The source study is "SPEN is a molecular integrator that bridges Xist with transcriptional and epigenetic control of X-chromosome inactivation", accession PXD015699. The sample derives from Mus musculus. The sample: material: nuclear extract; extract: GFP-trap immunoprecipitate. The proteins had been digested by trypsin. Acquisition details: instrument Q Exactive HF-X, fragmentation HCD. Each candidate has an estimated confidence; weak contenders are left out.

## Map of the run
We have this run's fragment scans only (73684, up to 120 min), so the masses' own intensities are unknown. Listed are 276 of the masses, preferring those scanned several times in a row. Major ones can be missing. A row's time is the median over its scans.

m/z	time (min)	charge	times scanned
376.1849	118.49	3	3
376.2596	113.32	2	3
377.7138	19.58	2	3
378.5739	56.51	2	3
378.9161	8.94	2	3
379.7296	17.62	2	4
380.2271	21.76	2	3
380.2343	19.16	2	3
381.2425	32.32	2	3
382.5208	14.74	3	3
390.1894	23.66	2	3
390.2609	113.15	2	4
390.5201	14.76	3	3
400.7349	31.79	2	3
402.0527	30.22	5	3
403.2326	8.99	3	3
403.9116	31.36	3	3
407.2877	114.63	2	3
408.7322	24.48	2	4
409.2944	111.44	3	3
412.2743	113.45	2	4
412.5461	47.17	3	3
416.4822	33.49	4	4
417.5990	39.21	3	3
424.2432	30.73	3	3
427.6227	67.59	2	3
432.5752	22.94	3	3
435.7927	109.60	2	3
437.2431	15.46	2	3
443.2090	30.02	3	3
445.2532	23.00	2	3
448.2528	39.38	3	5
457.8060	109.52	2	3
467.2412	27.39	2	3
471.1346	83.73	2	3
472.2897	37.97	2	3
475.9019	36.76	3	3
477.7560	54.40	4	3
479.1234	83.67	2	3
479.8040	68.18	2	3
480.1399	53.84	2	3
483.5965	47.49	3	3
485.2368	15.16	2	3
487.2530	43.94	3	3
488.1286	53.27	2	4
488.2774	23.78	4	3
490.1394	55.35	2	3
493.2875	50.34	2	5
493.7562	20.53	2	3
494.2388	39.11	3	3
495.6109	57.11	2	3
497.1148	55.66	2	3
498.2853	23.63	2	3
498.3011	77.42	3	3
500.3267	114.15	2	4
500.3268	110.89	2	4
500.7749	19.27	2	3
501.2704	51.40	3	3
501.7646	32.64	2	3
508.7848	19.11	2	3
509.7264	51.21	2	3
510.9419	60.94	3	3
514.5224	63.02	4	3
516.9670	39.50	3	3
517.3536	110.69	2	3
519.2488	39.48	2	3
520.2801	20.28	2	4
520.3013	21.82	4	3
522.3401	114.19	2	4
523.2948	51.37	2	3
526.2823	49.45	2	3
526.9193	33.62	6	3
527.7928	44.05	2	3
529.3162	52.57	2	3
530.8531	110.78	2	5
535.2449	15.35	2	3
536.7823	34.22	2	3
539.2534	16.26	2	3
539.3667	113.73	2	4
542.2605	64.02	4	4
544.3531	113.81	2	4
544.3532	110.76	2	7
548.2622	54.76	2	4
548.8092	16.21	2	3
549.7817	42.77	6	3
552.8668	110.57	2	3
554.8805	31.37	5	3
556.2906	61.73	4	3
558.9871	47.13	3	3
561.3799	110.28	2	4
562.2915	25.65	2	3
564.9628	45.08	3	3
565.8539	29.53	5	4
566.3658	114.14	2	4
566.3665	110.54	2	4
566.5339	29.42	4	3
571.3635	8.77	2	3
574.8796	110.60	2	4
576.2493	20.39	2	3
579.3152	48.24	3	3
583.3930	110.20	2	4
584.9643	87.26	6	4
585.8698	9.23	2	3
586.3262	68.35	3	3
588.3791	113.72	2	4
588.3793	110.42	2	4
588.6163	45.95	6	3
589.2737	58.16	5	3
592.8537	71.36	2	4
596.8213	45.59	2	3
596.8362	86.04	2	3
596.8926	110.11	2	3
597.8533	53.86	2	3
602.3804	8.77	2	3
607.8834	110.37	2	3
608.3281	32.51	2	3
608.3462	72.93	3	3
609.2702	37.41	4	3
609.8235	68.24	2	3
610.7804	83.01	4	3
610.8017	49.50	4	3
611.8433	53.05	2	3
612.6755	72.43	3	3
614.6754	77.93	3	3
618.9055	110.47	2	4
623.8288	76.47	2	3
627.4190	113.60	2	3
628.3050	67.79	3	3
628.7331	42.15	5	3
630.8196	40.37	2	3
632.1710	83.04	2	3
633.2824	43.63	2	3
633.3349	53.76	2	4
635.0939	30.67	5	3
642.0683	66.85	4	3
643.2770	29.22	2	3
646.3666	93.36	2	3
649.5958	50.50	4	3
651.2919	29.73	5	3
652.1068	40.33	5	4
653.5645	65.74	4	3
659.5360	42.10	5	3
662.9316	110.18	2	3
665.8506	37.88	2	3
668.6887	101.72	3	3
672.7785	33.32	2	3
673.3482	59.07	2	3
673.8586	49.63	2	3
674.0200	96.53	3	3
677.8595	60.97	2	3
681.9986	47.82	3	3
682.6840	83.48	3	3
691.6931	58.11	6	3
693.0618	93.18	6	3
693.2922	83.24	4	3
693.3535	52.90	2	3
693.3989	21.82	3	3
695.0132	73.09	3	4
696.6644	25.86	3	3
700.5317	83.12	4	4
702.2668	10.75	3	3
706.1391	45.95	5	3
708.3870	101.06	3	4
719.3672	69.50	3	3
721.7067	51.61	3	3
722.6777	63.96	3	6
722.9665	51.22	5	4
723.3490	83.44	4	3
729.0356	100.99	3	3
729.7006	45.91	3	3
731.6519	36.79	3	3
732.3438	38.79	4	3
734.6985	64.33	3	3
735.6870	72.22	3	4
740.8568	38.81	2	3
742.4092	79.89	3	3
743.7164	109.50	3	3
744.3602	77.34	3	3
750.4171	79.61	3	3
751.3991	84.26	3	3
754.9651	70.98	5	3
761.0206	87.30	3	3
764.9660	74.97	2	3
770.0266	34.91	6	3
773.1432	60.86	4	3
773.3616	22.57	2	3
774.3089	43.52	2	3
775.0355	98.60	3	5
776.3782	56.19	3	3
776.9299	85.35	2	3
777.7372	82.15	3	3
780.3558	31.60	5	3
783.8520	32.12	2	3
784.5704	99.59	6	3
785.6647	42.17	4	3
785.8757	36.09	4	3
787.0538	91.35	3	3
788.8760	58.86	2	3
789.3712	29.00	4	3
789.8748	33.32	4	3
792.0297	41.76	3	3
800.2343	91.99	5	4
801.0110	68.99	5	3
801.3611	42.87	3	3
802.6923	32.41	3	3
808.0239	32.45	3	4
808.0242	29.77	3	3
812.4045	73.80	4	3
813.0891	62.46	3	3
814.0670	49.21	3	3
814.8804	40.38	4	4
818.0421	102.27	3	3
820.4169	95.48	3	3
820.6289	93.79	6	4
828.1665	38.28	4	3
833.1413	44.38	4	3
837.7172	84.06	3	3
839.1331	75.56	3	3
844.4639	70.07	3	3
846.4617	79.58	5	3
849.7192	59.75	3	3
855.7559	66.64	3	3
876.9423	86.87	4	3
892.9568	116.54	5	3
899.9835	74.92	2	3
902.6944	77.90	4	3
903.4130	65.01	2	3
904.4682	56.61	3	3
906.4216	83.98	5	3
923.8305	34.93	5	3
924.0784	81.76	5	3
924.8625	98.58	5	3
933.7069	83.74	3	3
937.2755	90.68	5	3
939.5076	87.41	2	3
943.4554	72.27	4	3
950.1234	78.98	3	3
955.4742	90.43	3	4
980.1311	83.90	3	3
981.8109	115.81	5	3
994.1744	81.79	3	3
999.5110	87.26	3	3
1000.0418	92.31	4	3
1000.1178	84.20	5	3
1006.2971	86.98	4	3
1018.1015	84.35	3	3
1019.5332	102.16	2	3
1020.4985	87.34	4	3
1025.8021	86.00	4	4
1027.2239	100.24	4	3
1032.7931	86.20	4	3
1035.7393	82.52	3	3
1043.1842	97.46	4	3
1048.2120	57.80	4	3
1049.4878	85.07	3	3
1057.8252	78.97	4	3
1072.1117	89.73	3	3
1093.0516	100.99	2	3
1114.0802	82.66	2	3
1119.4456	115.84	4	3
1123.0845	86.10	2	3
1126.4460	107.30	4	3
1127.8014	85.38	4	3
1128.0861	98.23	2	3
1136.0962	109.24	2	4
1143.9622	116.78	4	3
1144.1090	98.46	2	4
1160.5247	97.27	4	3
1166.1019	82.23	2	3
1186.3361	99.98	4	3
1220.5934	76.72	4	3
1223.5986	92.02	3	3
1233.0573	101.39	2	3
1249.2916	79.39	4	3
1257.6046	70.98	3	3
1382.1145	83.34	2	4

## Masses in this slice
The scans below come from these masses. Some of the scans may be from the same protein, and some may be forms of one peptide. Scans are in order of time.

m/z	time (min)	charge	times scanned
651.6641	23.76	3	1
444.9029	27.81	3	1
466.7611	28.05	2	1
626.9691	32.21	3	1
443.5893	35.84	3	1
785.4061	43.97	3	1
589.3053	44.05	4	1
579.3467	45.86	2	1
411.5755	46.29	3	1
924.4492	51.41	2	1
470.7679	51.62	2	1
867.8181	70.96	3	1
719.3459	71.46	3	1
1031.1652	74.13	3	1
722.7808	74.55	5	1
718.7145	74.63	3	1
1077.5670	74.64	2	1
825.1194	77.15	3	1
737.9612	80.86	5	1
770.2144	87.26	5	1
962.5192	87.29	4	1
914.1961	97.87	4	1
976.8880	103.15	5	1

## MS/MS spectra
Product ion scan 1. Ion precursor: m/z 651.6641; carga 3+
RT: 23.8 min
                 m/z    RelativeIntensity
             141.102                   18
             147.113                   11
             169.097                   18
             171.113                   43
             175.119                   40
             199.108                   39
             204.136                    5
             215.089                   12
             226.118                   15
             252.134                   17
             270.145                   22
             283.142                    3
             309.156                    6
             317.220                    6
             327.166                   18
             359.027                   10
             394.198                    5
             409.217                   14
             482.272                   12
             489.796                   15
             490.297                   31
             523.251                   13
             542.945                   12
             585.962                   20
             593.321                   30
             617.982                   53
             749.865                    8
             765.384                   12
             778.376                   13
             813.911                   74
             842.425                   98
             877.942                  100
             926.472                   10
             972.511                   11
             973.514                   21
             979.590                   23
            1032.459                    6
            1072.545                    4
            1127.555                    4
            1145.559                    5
Annotation:
147.113  y1
317.220  y3
593.321  y10++
765.384  y14++
813.911  y15++
842.425  y16++
877.942  y17++
926.472  y18++
617.982  y18+++
199.108  b2
270.145  b3
327.166  b4
252.134  b3-H2O
309.156  b4-H2O
171.113  a2
141.102  int PA-CO
169.097  int PA
226.118  int PAG
283.142  int AGPG
Matches:
1) TPAGPGTADSQRPREDAVK 90%
From: Protein TANC1 (Tanc1, Q0VGY8)

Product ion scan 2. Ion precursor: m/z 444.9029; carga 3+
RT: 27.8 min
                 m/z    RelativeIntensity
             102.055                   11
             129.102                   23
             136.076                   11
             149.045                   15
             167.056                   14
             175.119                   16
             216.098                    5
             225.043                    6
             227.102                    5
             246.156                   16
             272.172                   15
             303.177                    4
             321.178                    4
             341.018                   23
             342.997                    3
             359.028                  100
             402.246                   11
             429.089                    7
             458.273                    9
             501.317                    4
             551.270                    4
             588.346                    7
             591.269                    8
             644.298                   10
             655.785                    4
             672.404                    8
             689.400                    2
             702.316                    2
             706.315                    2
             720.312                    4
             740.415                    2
Annotation:
175.119  y1
303.177  y2
402.246  y3
501.317  y4
588.346  y5
689.400  y6
102.055  E immonium
Matches:
1) KAPEMSTSVVQR 99%
From: Formin-binding protein 4 (Fnbp4, Q6ZQ03)

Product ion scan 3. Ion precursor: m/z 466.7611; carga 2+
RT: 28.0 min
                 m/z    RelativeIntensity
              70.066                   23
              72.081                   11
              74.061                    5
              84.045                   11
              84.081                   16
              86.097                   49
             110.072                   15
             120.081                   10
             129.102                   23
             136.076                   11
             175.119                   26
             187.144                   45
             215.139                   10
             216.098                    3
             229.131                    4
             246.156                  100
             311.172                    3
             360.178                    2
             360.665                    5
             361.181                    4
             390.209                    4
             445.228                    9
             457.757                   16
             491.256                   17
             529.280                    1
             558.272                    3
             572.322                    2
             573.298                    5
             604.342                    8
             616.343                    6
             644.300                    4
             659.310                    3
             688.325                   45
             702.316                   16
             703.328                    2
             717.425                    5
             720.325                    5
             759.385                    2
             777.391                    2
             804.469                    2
Annotation:
175.119  y1
390.209  y3
491.256  y4
604.342  y5
717.425  y6
216.098  b2
311.172  b3-H2O
457.757  precursor-H2O++
74.061  T immonium
84.045  Q-NH3 immonium
86.097  L/I immonium
Matches:
1) QSLLTQSR 99%
From: Protein TANC1 (Tanc1, Q0VGY8)

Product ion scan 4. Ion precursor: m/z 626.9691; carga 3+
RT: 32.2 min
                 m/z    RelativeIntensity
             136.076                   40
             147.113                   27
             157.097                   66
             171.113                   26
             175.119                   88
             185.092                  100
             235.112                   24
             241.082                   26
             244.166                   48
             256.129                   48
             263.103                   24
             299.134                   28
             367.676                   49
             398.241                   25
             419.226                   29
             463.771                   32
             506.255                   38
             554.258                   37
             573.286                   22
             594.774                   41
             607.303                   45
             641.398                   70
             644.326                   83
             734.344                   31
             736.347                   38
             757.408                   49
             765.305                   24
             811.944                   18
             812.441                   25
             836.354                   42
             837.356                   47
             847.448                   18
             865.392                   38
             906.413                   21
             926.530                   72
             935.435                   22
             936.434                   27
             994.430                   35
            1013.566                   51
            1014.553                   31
Annotation:
147.113  y1
419.226  y4
506.255  y5
607.303  y6
736.347  y7
865.392  y8
994.430  y9
573.286  b5
644.326  b6
757.408  b7
Matches:
1) KDTVEAIQEEETSSQGK 99%
From: Dedicator of cytokinesis protein 11 (Dock11, A2AF47)
Further peaks fit a co-eluting peptide: SPAPSNPTLSPSTPAKTPK, 3+, precursor 626.67. Ions: b2 185.092, y2 244.166, b3 256.129, b6 554.258, y6 641.398, y9 926.530, y10 1013.566

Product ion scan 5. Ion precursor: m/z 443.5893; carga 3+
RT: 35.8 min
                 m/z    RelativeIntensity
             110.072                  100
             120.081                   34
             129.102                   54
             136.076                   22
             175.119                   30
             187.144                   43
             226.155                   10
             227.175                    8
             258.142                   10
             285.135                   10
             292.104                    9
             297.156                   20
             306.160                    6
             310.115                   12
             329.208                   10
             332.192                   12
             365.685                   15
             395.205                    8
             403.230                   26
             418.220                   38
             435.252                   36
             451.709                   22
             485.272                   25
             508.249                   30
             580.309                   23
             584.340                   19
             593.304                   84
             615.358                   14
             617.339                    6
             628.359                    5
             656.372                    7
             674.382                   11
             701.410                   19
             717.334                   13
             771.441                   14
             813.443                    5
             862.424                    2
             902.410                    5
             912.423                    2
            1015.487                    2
Annotation:
332.192  y3
403.230  y4
674.382  y7
485.272  b5
584.340  b6
813.443  b9
129.102  y1-H2O
258.142  y2-NH3
656.372  y7-H2O
Matches:
1) KGLGEVAGTIAGQK 90%
From: N(6)-adenosine-methyltransferase catalytic subunit METTL3 (Mettl3, Q8C3P7)

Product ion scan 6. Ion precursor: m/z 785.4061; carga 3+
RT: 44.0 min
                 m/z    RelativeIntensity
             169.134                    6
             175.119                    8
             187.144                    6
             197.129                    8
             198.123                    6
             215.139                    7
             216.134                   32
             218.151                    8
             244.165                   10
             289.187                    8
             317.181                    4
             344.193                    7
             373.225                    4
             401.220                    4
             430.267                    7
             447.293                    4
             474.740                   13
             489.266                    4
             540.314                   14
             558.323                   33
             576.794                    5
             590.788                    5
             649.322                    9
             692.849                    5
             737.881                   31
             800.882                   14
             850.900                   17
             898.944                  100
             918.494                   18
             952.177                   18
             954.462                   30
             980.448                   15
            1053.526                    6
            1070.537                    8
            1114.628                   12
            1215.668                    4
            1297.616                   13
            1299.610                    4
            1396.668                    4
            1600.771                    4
Annotation:
218.151  y2
289.187  y3
489.266  y5
474.740  y9++
1396.668  y13
1600.771  y15
800.882  y15++
898.944  y17++
1070.537  y20++
215.139  b2
430.267  b4
558.323  b5
954.462  y18-NH3++
197.129  b2-H2O
540.314  b5-H2O
187.144  a2
198.123  int SK-H2O
216.134  int SK
317.181  int TSK
344.193  int SKQ
401.220  int PVGF
Matches:
1) LTSKQPVGFVSFDSRSEAEAAK 90%
From: RNA-binding protein with multiple splicing (Rbpms, Q9WVB0)

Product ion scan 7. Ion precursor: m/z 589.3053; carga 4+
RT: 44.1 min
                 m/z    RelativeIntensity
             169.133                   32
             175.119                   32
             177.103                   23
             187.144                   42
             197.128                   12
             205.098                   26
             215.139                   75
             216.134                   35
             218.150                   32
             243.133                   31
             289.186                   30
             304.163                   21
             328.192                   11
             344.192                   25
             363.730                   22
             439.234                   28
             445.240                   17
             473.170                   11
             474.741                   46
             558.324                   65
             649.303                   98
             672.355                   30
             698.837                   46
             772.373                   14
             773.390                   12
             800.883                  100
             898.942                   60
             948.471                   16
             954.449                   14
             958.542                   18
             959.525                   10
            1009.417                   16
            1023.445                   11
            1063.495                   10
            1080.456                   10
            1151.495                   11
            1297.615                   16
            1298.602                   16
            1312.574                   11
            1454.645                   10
Same neutral mass as scan 6, in a different charge state and at about the same time. The peaks in common include scan 6's b2, b5, y2, y3, y9++, y15++ and y17++.
Annotation:
218.150  y2
289.186  y3
948.471  y9
474.741  y9++
1063.495  y10
649.303  y12++
698.837  y13++
772.373  y14++
800.883  y15++
898.942  y17++
215.139  b2
558.324  b5
328.192  b6++
958.542  b9
197.128  b2-H2O
187.144  a2
177.103  int GF-CO
205.098  int GF
216.134  int SK
304.163  int VGF
344.192  int SKQ
445.240  int TSKQ
Matches:
1) LTSKQPVGFVSFDSRSEAEAAK 99%
From: RNA-binding protein with multiple splicing (Rbpms, Q9WVB0)

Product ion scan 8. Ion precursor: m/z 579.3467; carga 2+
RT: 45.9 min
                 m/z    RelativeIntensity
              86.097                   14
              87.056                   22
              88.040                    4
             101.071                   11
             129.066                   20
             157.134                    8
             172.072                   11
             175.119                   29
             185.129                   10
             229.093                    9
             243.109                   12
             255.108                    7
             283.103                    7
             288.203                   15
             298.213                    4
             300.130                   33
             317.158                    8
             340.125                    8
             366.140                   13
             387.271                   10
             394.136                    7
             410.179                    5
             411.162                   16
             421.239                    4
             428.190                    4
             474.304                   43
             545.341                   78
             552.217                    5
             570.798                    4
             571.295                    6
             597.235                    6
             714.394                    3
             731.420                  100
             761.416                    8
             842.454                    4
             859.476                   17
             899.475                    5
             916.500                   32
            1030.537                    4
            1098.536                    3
Annotation:
175.119  y1
288.203  y2
387.271  y3
185.129  b2
298.213  b3
157.134  a2
86.097  L/I immonium
Matches:
1) ALLWAICVLR 70%
From: Calreticulin-3 (Calr3, Q9D9Q6), if the peptide is right

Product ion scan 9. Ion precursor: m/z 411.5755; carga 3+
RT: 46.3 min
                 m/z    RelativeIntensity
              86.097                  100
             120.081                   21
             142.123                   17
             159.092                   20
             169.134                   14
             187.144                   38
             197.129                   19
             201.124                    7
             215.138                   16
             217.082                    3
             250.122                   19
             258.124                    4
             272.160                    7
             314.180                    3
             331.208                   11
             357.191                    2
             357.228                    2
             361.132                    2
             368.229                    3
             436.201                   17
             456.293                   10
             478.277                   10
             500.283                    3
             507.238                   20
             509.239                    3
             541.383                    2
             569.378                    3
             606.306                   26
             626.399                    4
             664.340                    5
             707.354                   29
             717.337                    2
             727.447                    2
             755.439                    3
Annotation:
331.208  y3
478.277  y4
664.340  y6
357.228  b3
456.293  b4
569.378  b5
626.399  b6
755.439  b7
314.180  y3-NH3
541.383  a5
727.447  a7
86.097  L/I immonium
120.081  F immonium
Matches:
1) TRVVLGEFGVR 99%
From: DNA-directed RNA polymerases I and III subunit RPAC1 (Polr1c, P52432)
Further peaks fit a co-eluting peptide: ITVAWCK, 2+, precursor 410.72. Ions: b2 215.138, y2 250.122, y3 436.201, y4 507.238, y5 606.306, y6 707.354

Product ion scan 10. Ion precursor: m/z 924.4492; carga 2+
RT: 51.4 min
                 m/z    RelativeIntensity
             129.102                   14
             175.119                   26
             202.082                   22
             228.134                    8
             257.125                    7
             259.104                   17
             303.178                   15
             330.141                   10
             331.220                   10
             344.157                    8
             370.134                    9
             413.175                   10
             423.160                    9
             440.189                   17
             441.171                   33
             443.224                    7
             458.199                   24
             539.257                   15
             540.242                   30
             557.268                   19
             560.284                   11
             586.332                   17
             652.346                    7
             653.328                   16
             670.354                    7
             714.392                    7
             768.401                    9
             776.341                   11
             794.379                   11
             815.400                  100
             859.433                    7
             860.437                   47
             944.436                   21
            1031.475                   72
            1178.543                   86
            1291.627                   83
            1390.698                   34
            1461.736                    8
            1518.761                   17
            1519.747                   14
Annotation:
175.119  y1
303.178  y2
560.284  y4
815.400  y7
944.436  y8
1031.475  y9
1178.543  y10
1291.627  y11
1390.698  y12
1461.736  y13
1518.761  y14
202.082  b2
259.104  b3
330.141  b4
458.199  b6
557.268  b7
670.354  b8
370.134  b5-NH3
440.189  b6-H2O
441.171  b6-NH3
539.257  b7-H2O
540.242  b7-NH3
652.346  b8-H2O
653.328  b8-NH3
228.134  int GAV
257.125  int GAGA
Matches:
1) NSGAGAVLFSEPSAQEQR 99%
From: NHS-like protein 1 (Nhsl1, Q8CAF4)

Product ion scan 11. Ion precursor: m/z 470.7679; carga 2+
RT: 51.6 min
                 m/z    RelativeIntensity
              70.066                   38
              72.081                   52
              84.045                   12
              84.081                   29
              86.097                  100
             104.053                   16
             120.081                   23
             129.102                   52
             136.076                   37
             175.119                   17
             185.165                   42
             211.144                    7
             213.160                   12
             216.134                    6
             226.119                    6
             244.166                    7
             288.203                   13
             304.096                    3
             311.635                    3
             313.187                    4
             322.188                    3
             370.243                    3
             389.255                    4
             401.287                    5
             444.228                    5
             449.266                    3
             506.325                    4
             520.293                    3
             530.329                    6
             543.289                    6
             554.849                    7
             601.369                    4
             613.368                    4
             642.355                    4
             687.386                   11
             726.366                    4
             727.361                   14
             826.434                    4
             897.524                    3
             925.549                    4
Annotation:
175.119  y1
288.203  y2
389.255  y3
84.081  K-NH3 immonium
86.097  L/I immonium
104.053  M immonium
136.076  Y immonium
Matches:
1) KM(ox)LYTLR 55%
From: Cadherin-9 (Cdh9, P70407), if the peptide is right

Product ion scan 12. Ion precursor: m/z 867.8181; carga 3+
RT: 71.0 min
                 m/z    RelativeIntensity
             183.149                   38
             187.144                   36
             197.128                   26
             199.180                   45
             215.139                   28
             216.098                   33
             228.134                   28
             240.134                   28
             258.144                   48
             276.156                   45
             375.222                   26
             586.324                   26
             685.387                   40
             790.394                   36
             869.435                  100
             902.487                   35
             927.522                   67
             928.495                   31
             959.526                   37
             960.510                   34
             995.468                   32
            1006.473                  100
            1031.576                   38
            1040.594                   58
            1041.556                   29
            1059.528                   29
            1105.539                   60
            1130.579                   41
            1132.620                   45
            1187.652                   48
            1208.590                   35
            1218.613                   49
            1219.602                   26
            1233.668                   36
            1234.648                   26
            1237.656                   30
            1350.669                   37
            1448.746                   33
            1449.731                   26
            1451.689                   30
Annotation:
276.156  y2
375.222  y3
1031.576  y9
1132.620  y10
1233.668  y11
1448.746  y13
902.487  y16++
1187.652  y21++
685.387  b6
927.522  b8
1040.594  b9
258.144  y2-H2O
Matches:
1) KVSQEILELLNTTTAKEQSIVEK 99%
From: N(6)-adenosine-methyltransferase catalytic subunit METTL3 (Mettl3, Q8C3P7)

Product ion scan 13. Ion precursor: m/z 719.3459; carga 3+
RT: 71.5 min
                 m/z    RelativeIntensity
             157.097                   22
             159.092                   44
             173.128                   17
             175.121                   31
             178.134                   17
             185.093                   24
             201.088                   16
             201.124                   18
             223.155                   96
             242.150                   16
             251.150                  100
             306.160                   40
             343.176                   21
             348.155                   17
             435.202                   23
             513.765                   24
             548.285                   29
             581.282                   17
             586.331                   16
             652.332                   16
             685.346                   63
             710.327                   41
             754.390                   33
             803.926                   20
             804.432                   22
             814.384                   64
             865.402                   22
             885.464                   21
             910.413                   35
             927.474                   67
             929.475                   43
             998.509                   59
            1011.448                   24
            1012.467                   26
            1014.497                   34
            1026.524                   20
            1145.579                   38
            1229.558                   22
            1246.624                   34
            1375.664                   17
Annotation:
175.121  y1
306.160  y2
435.202  y3
548.285  y4
685.346  y5
343.176  y5++
814.384  y6
927.474  y7
998.509  y8
1145.579  y9
1246.624  y10
1375.664  y11
251.150  b2
581.282  b5
710.327  b6
910.413  b8
1011.448  b9
1229.558  b11
223.155  a2
173.128  int LS-CO
201.088  int EA
201.124  int LS
159.092  W immonium
Matches:
1) HLSGWEAETFALEHLEMR 99%
From: DNA polymerase epsilon catalytic subunit A (Pole, Q9WVF7)

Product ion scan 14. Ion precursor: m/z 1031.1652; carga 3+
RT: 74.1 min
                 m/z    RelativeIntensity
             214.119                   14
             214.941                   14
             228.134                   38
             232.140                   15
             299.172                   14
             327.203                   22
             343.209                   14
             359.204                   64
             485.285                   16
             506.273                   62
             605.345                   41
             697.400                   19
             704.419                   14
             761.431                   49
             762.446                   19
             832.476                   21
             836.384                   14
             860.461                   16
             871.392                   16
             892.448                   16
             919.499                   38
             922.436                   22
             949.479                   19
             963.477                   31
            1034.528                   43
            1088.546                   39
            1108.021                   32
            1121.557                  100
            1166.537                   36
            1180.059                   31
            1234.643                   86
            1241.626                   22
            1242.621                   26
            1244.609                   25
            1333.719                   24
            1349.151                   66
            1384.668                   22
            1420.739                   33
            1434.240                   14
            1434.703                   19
Annotation:
359.204  y3
506.273  y4
605.345  y5
761.431  y7
832.476  y8
919.499  y9
1034.528  y10
1121.557  y11
1234.643  y12
1333.719  y13
1420.739  y14
214.119  b3
836.384  b18++
871.392  b19-NH3++
228.134  int GVA
299.172  int GVAA
327.203  int VGVA
Matches:
1) GVGVAAQMSHLSGSSGNMSVLSDSAGVVFPSR 90%
From: NHS-like protein 1 (Nhsl1, Q8CAF4)

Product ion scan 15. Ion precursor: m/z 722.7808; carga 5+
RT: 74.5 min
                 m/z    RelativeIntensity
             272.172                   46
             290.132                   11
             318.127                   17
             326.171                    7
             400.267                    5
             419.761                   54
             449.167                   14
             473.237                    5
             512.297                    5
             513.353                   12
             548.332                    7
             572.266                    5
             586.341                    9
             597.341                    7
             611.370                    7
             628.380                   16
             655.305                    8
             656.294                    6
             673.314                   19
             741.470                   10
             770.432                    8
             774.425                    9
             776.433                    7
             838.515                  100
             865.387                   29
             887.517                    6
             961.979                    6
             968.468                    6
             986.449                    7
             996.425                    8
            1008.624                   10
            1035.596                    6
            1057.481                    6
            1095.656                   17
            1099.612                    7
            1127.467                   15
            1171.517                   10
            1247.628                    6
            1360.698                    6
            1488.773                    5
Annotation:
272.172  y2
400.267  y3
513.353  y4
628.380  y5
741.470  y6
838.515  y7
419.761  y7++
1008.624  y9
1095.656  y10
548.332  y10++
1099.612  y19++
572.266  b5
673.314  b6
986.449  b9
1057.481  b10
1171.517  b11
655.305  b6-H2O
656.294  b6-NH3
326.171  int PLD
473.237  int KENT
Matches:
1) AEKENTPSEANLQEEEVRTLFVSGLPLDIKPR 90%
From: RNA-binding protein with multiple splicing (Rbpms, Q9WVB0)

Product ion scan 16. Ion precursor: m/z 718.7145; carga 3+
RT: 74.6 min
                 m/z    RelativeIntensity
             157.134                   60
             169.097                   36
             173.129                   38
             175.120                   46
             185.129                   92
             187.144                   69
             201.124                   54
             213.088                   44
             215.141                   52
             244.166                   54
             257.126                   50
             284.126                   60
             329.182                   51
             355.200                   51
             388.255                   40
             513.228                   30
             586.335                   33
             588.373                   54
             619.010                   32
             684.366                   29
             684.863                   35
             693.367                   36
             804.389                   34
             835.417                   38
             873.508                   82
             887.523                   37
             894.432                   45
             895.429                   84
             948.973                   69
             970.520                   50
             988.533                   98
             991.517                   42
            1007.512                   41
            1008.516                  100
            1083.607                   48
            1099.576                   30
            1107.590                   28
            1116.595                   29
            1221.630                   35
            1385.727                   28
Annotation:
388.255  y3
588.373  y5
873.508  y8
988.533  y9
1116.595  y10
1385.727  y13
693.367  y13++
185.129  b2
970.520  y9-H2O
1099.576  y10-NH3
684.366  y13-H2O++
684.863  y13-NH3++
157.134  a2
284.126  int PDA
513.228  int PATQD
Matches:
1) LAISTPDAPATQDGVESLLQK 90%
From: N(6)-adenosine-methyltransferase catalytic subunit METTL3 (Mettl3, Q8C3P7)

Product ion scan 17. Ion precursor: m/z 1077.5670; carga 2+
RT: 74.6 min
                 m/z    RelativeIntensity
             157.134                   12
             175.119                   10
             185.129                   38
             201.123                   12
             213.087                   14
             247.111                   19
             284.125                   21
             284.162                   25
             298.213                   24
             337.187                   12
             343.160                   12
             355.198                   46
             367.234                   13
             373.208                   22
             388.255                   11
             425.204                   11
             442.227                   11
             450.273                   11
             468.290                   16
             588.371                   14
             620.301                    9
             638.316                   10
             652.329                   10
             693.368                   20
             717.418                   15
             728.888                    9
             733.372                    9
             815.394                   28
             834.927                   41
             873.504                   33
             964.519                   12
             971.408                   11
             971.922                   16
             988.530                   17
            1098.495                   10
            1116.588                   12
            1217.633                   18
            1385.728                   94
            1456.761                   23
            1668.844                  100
The same neutral mass as scan 16, at another charge and at about the same time. Shared peaks include scan 16's b2, y3, y5, y8, y9, y10, y13 and y13++.
Annotation:
388.255  y3
588.371  y5
717.418  y6
873.504  y8
988.530  y9
1116.588  y10
1217.633  y11
1385.728  y13
693.368  y13++
1456.761  y14
728.888  y14++
1668.844  y16
834.927  y16++
185.129  b2
298.213  b3
367.234  b4-H2O
157.134  a2
201.123  int IS
213.087  int PD
284.125  int PDA
373.208  int AIST
Matches:
1) LAISTPDAPATQDGVESLLQK 99%
From: N(6)-adenosine-methyltransferase catalytic subunit METTL3 (Mettl3, Q8C3P7)

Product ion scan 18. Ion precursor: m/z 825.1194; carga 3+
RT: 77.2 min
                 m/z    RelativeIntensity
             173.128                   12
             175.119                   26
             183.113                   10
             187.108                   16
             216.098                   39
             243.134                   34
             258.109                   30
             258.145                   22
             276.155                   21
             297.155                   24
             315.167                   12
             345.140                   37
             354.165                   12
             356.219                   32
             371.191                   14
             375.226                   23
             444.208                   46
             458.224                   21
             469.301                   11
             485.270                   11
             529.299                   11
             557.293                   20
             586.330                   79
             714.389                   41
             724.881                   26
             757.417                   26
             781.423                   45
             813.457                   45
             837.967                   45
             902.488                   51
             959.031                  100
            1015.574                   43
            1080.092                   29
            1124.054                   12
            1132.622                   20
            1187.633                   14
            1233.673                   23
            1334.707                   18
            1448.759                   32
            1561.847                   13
Compared with scan 12, the neutral mass is about 128.10 Da lighter. Recurring here: that scan's y2, y3, y10, y11, y13, y16++ and y21++. Moved by the same mass: scan 12's b6 to 557.293 (b5 here).
Annotation:
276.155  y2
375.226  y3
1132.622  y10
1233.673  y11
1334.707  y12
1448.759  y13
724.881  y13++
1561.847  y14
781.423  y14++
837.967  y15++
902.488  y16++
959.031  y17++
1015.574  y18++
1080.092  y19++
1187.633  y21++
187.108  b2
315.167  b3
444.208  b4
557.293  b5
258.145  y2-H2O
297.155  b3-H2O
529.299  a5
216.098  int SQ
243.134  int EI
258.109  int QE
345.140  int SQE
356.219  int EIL
371.191  int QEI
458.224  int SQEI
469.301  int ILEL
Matches:
1) VSQEILELLNTTTAKEQSIVEK 99%
From: N(6)-adenosine-methyltransferase catalytic subunit METTL3 (Mettl3, Q8C3P7)

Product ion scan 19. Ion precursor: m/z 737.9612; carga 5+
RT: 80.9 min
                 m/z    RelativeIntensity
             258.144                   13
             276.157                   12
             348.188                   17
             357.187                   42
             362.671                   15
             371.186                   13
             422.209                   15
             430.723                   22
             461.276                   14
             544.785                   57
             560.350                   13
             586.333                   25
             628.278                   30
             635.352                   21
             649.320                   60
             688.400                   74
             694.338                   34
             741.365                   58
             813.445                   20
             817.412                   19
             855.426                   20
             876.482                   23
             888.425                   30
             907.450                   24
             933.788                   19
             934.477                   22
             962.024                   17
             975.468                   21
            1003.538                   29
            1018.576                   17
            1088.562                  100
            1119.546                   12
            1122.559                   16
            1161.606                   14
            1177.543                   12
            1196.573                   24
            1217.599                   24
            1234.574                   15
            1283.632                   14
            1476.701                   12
Annotation:
276.157  y2
649.320  y5
876.482  y7
1088.562  y9
544.785  y9++
1217.599  y10
855.426  y22+++
628.278  b6
741.365  b7
371.186  b7++
888.425  b8
975.468  b9
258.144  y2-H2O
362.671  b7-NH3++
Matches:
1) GDGRQNLFSFDSEVQRLDFSGIEPDVKPFEEK 90%
From: Dedicator of cytokinesis protein 11 (Dock11, A2AF47)

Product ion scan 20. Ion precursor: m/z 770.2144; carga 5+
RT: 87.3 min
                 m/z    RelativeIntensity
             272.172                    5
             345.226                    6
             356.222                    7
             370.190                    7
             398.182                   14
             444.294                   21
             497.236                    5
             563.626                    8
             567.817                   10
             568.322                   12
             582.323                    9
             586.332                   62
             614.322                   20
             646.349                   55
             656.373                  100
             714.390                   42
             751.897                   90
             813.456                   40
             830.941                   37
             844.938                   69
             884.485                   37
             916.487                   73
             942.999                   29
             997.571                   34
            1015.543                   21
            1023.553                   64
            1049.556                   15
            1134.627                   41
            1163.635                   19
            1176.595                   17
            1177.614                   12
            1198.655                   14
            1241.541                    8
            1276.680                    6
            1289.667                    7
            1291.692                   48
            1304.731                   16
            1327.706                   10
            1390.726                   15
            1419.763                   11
Annotation:
345.226  y3
444.294  y4
656.373  y6
884.485  y8
997.571  y9
1134.627  y10
567.817  y10++
1304.731  y12
1419.763  y13
916.487  y17++
1023.553  y19++
356.222  b3
813.456  b7
1163.635  b10
582.323  b10++
1291.692  b11
646.349  b11++
751.897  b13++
844.938  b14++
563.626  b14+++
942.999  b16-H2O++
398.182  int PNW
568.322  y10++ M+1
Matches:
1) IELFGRPHNVQPNWITLGNQLDGIHLLDPDVVAR 99%
From: N(6)-adenosine-methyltransferase catalytic subunit METTL3 (Mettl3, Q8C3P7)

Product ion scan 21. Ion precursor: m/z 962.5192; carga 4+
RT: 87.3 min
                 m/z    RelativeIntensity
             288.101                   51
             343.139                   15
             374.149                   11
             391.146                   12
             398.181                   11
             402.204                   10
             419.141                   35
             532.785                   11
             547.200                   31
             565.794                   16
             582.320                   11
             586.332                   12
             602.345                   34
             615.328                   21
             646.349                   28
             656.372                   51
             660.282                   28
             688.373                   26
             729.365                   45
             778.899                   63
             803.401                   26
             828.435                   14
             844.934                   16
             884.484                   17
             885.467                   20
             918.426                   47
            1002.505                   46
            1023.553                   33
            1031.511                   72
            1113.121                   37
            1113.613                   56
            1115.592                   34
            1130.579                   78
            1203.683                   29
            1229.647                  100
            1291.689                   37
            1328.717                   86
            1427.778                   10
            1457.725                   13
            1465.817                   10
The same neutral mass as scan 20, in a different charge state and at about the same time. Shared peaks include that scan's b10++, b11, b11++, b14++, y6, y8 and y19++.
Annotation:
656.372  y6
884.484  y8
1023.553  y19++
1115.592  y30+++
532.785  b9++
582.320  b10++
1291.689  b11
646.349  b11++
844.934  b14++
Matches:
1) IELFGRPHNVQPNWITLGNQLDGIHLLDPDVVAR 60%
From: N(6)-adenosine-methyltransferase catalytic subunit METTL3 (Mettl3, Q8C3P7), if the peptide is right

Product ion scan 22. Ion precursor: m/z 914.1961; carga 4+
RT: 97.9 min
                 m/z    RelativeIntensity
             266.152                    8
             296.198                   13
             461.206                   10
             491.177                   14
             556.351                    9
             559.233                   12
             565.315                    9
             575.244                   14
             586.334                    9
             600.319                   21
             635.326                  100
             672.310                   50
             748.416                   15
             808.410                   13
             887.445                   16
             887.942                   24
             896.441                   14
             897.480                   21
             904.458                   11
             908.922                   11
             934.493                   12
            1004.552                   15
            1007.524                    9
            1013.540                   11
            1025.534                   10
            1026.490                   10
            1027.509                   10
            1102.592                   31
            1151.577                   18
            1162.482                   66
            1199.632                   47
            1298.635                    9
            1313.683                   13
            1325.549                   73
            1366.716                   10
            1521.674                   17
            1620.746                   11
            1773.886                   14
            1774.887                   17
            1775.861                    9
Annotation:
635.326  y5
748.416  y6
934.493  y7
1102.592  y9
1199.632  y10
600.319  y10++
1313.683  y11
1773.886  y15
887.445  y15++
559.233  b4
672.310  b5
1162.482  b9
1325.549  b10
1521.674  b12
1620.746  b13
266.152  int PPA
296.198  int PVV
461.206  int PAYE
491.177  int PYDD
556.351  int PVVFL
565.315  int PPAWI
887.942  y15++ M+1
1774.887  y15 M+1
Matches:
1) (ac)-MDNRIPYDDYPVVFLPAYENPPAWIPPHER 90%
From: PDZ domain-containing protein 11 (Pdzd11, Q9CZG9)

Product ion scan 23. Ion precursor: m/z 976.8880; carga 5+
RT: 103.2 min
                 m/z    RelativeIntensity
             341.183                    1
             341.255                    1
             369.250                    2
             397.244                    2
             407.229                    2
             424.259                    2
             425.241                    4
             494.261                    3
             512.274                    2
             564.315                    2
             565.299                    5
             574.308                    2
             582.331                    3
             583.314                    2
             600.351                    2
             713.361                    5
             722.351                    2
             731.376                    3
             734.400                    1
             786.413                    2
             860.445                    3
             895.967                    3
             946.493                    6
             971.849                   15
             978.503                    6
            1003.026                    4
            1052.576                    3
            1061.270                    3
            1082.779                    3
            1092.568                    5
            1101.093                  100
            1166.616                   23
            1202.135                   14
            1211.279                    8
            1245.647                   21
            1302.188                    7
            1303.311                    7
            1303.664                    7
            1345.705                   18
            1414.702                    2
Annotation: no assignments
Matches: unknown

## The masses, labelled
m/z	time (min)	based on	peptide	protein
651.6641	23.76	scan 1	TPAGPGTADSQRPREDAVK	Tanc1
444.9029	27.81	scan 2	KAPEMSTSVVQR	Fnbp4
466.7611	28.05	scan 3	QSLLTQSR	Tanc1
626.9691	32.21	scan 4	KDTVEAIQEEETSSQGK	Dock11
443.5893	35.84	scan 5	KGLGEVAGTIAGQK	Mettl3
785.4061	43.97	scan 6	LTSKQPVGFVSFDSRSEAEAAK	Rbpms
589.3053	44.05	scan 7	LTSKQPVGFVSFDSRSEAEAAK	Rbpms
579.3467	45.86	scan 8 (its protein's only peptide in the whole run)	ALLWAICVLR (uncertain)	Calr3, if the peptide is right (rests on one peptide)
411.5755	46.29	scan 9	TRVVLGEFGVR	Polr1c
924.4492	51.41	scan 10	NSGAGAVLFSEPSAQEQR	Nhsl1
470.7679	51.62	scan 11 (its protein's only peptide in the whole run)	KM(ox)LYTLR (uncertain)	Cdh9, if the peptide is right (rests on one peptide)
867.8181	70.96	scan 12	KVSQEILELLNTTTAKEQSIVEK	Mettl3
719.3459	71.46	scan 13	HLSGWEAETFALEHLEMR	Pole
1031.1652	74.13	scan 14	GVGVAAQMSHLSGSSGNMSVLSDSAGVVFPSR	Nhsl1
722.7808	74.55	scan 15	AEKENTPSEANLQEEEVRTLFVSGLPLDIKPR	Rbpms
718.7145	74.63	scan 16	LAISTPDAPATQDGVESLLQK	Mettl3
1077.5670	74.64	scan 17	LAISTPDAPATQDGVESLLQK	Mettl3
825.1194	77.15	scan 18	VSQEILELLNTTTAKEQSIVEK	Mettl3
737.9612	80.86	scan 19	GDGRQNLFSFDSEVQRLDFSGIEPDVKPFEEK	Dock11
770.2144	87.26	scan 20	IELFGRPHNVQPNWITLGNQLDGIHLLDPDVVAR	Mettl3
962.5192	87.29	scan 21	IELFGRPHNVQPNWITLGNQLDGIHLLDPDVVAR (uncertain)	Mettl3, if the peptide is right
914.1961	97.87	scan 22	(ac)-MDNRIPYDDYPVVFLPAYENPPAWIPPHER	Pdzd11
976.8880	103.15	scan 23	unlabelled	-

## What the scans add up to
- Scans 1 and 3: 2 peptides of Protein TANC1 (Tanc1, Q0VGY8). These scans cover residues 70-77 and 475-493 of its 1856 residues.
- Scans 4 and 19: 2 peptides of Dedicator of cytokinesis protein 11 (Dock11, A2AF47). These scans cover residues 283-299 and 331-362 of its 2073 residues.
- Scans 5, 12, 16, 17, 18 and 20: 5 peptides of N(6)-adenosine-methyltransferase catalytic subunit METTL3 (Mettl3, Q8C3P7). These scans cover residues 102-122, 164-177, 241-263 and 531-564 of its 580 residues. Scan 21 may belong here too.
- Scans 6, 7 and 15: 2 peptides of RNA-binding protein with multiple splicing (Rbpms, Q9WVB0). These scans cover residues 7-38 and 57-78 of its 197 residues.
- Scans 10 and 14: 2 peptides of NHS-like protein 1 (Nhsl1, Q8CAF4). These scans cover residues 288-319 and 1078-1095 of its 1587 residues.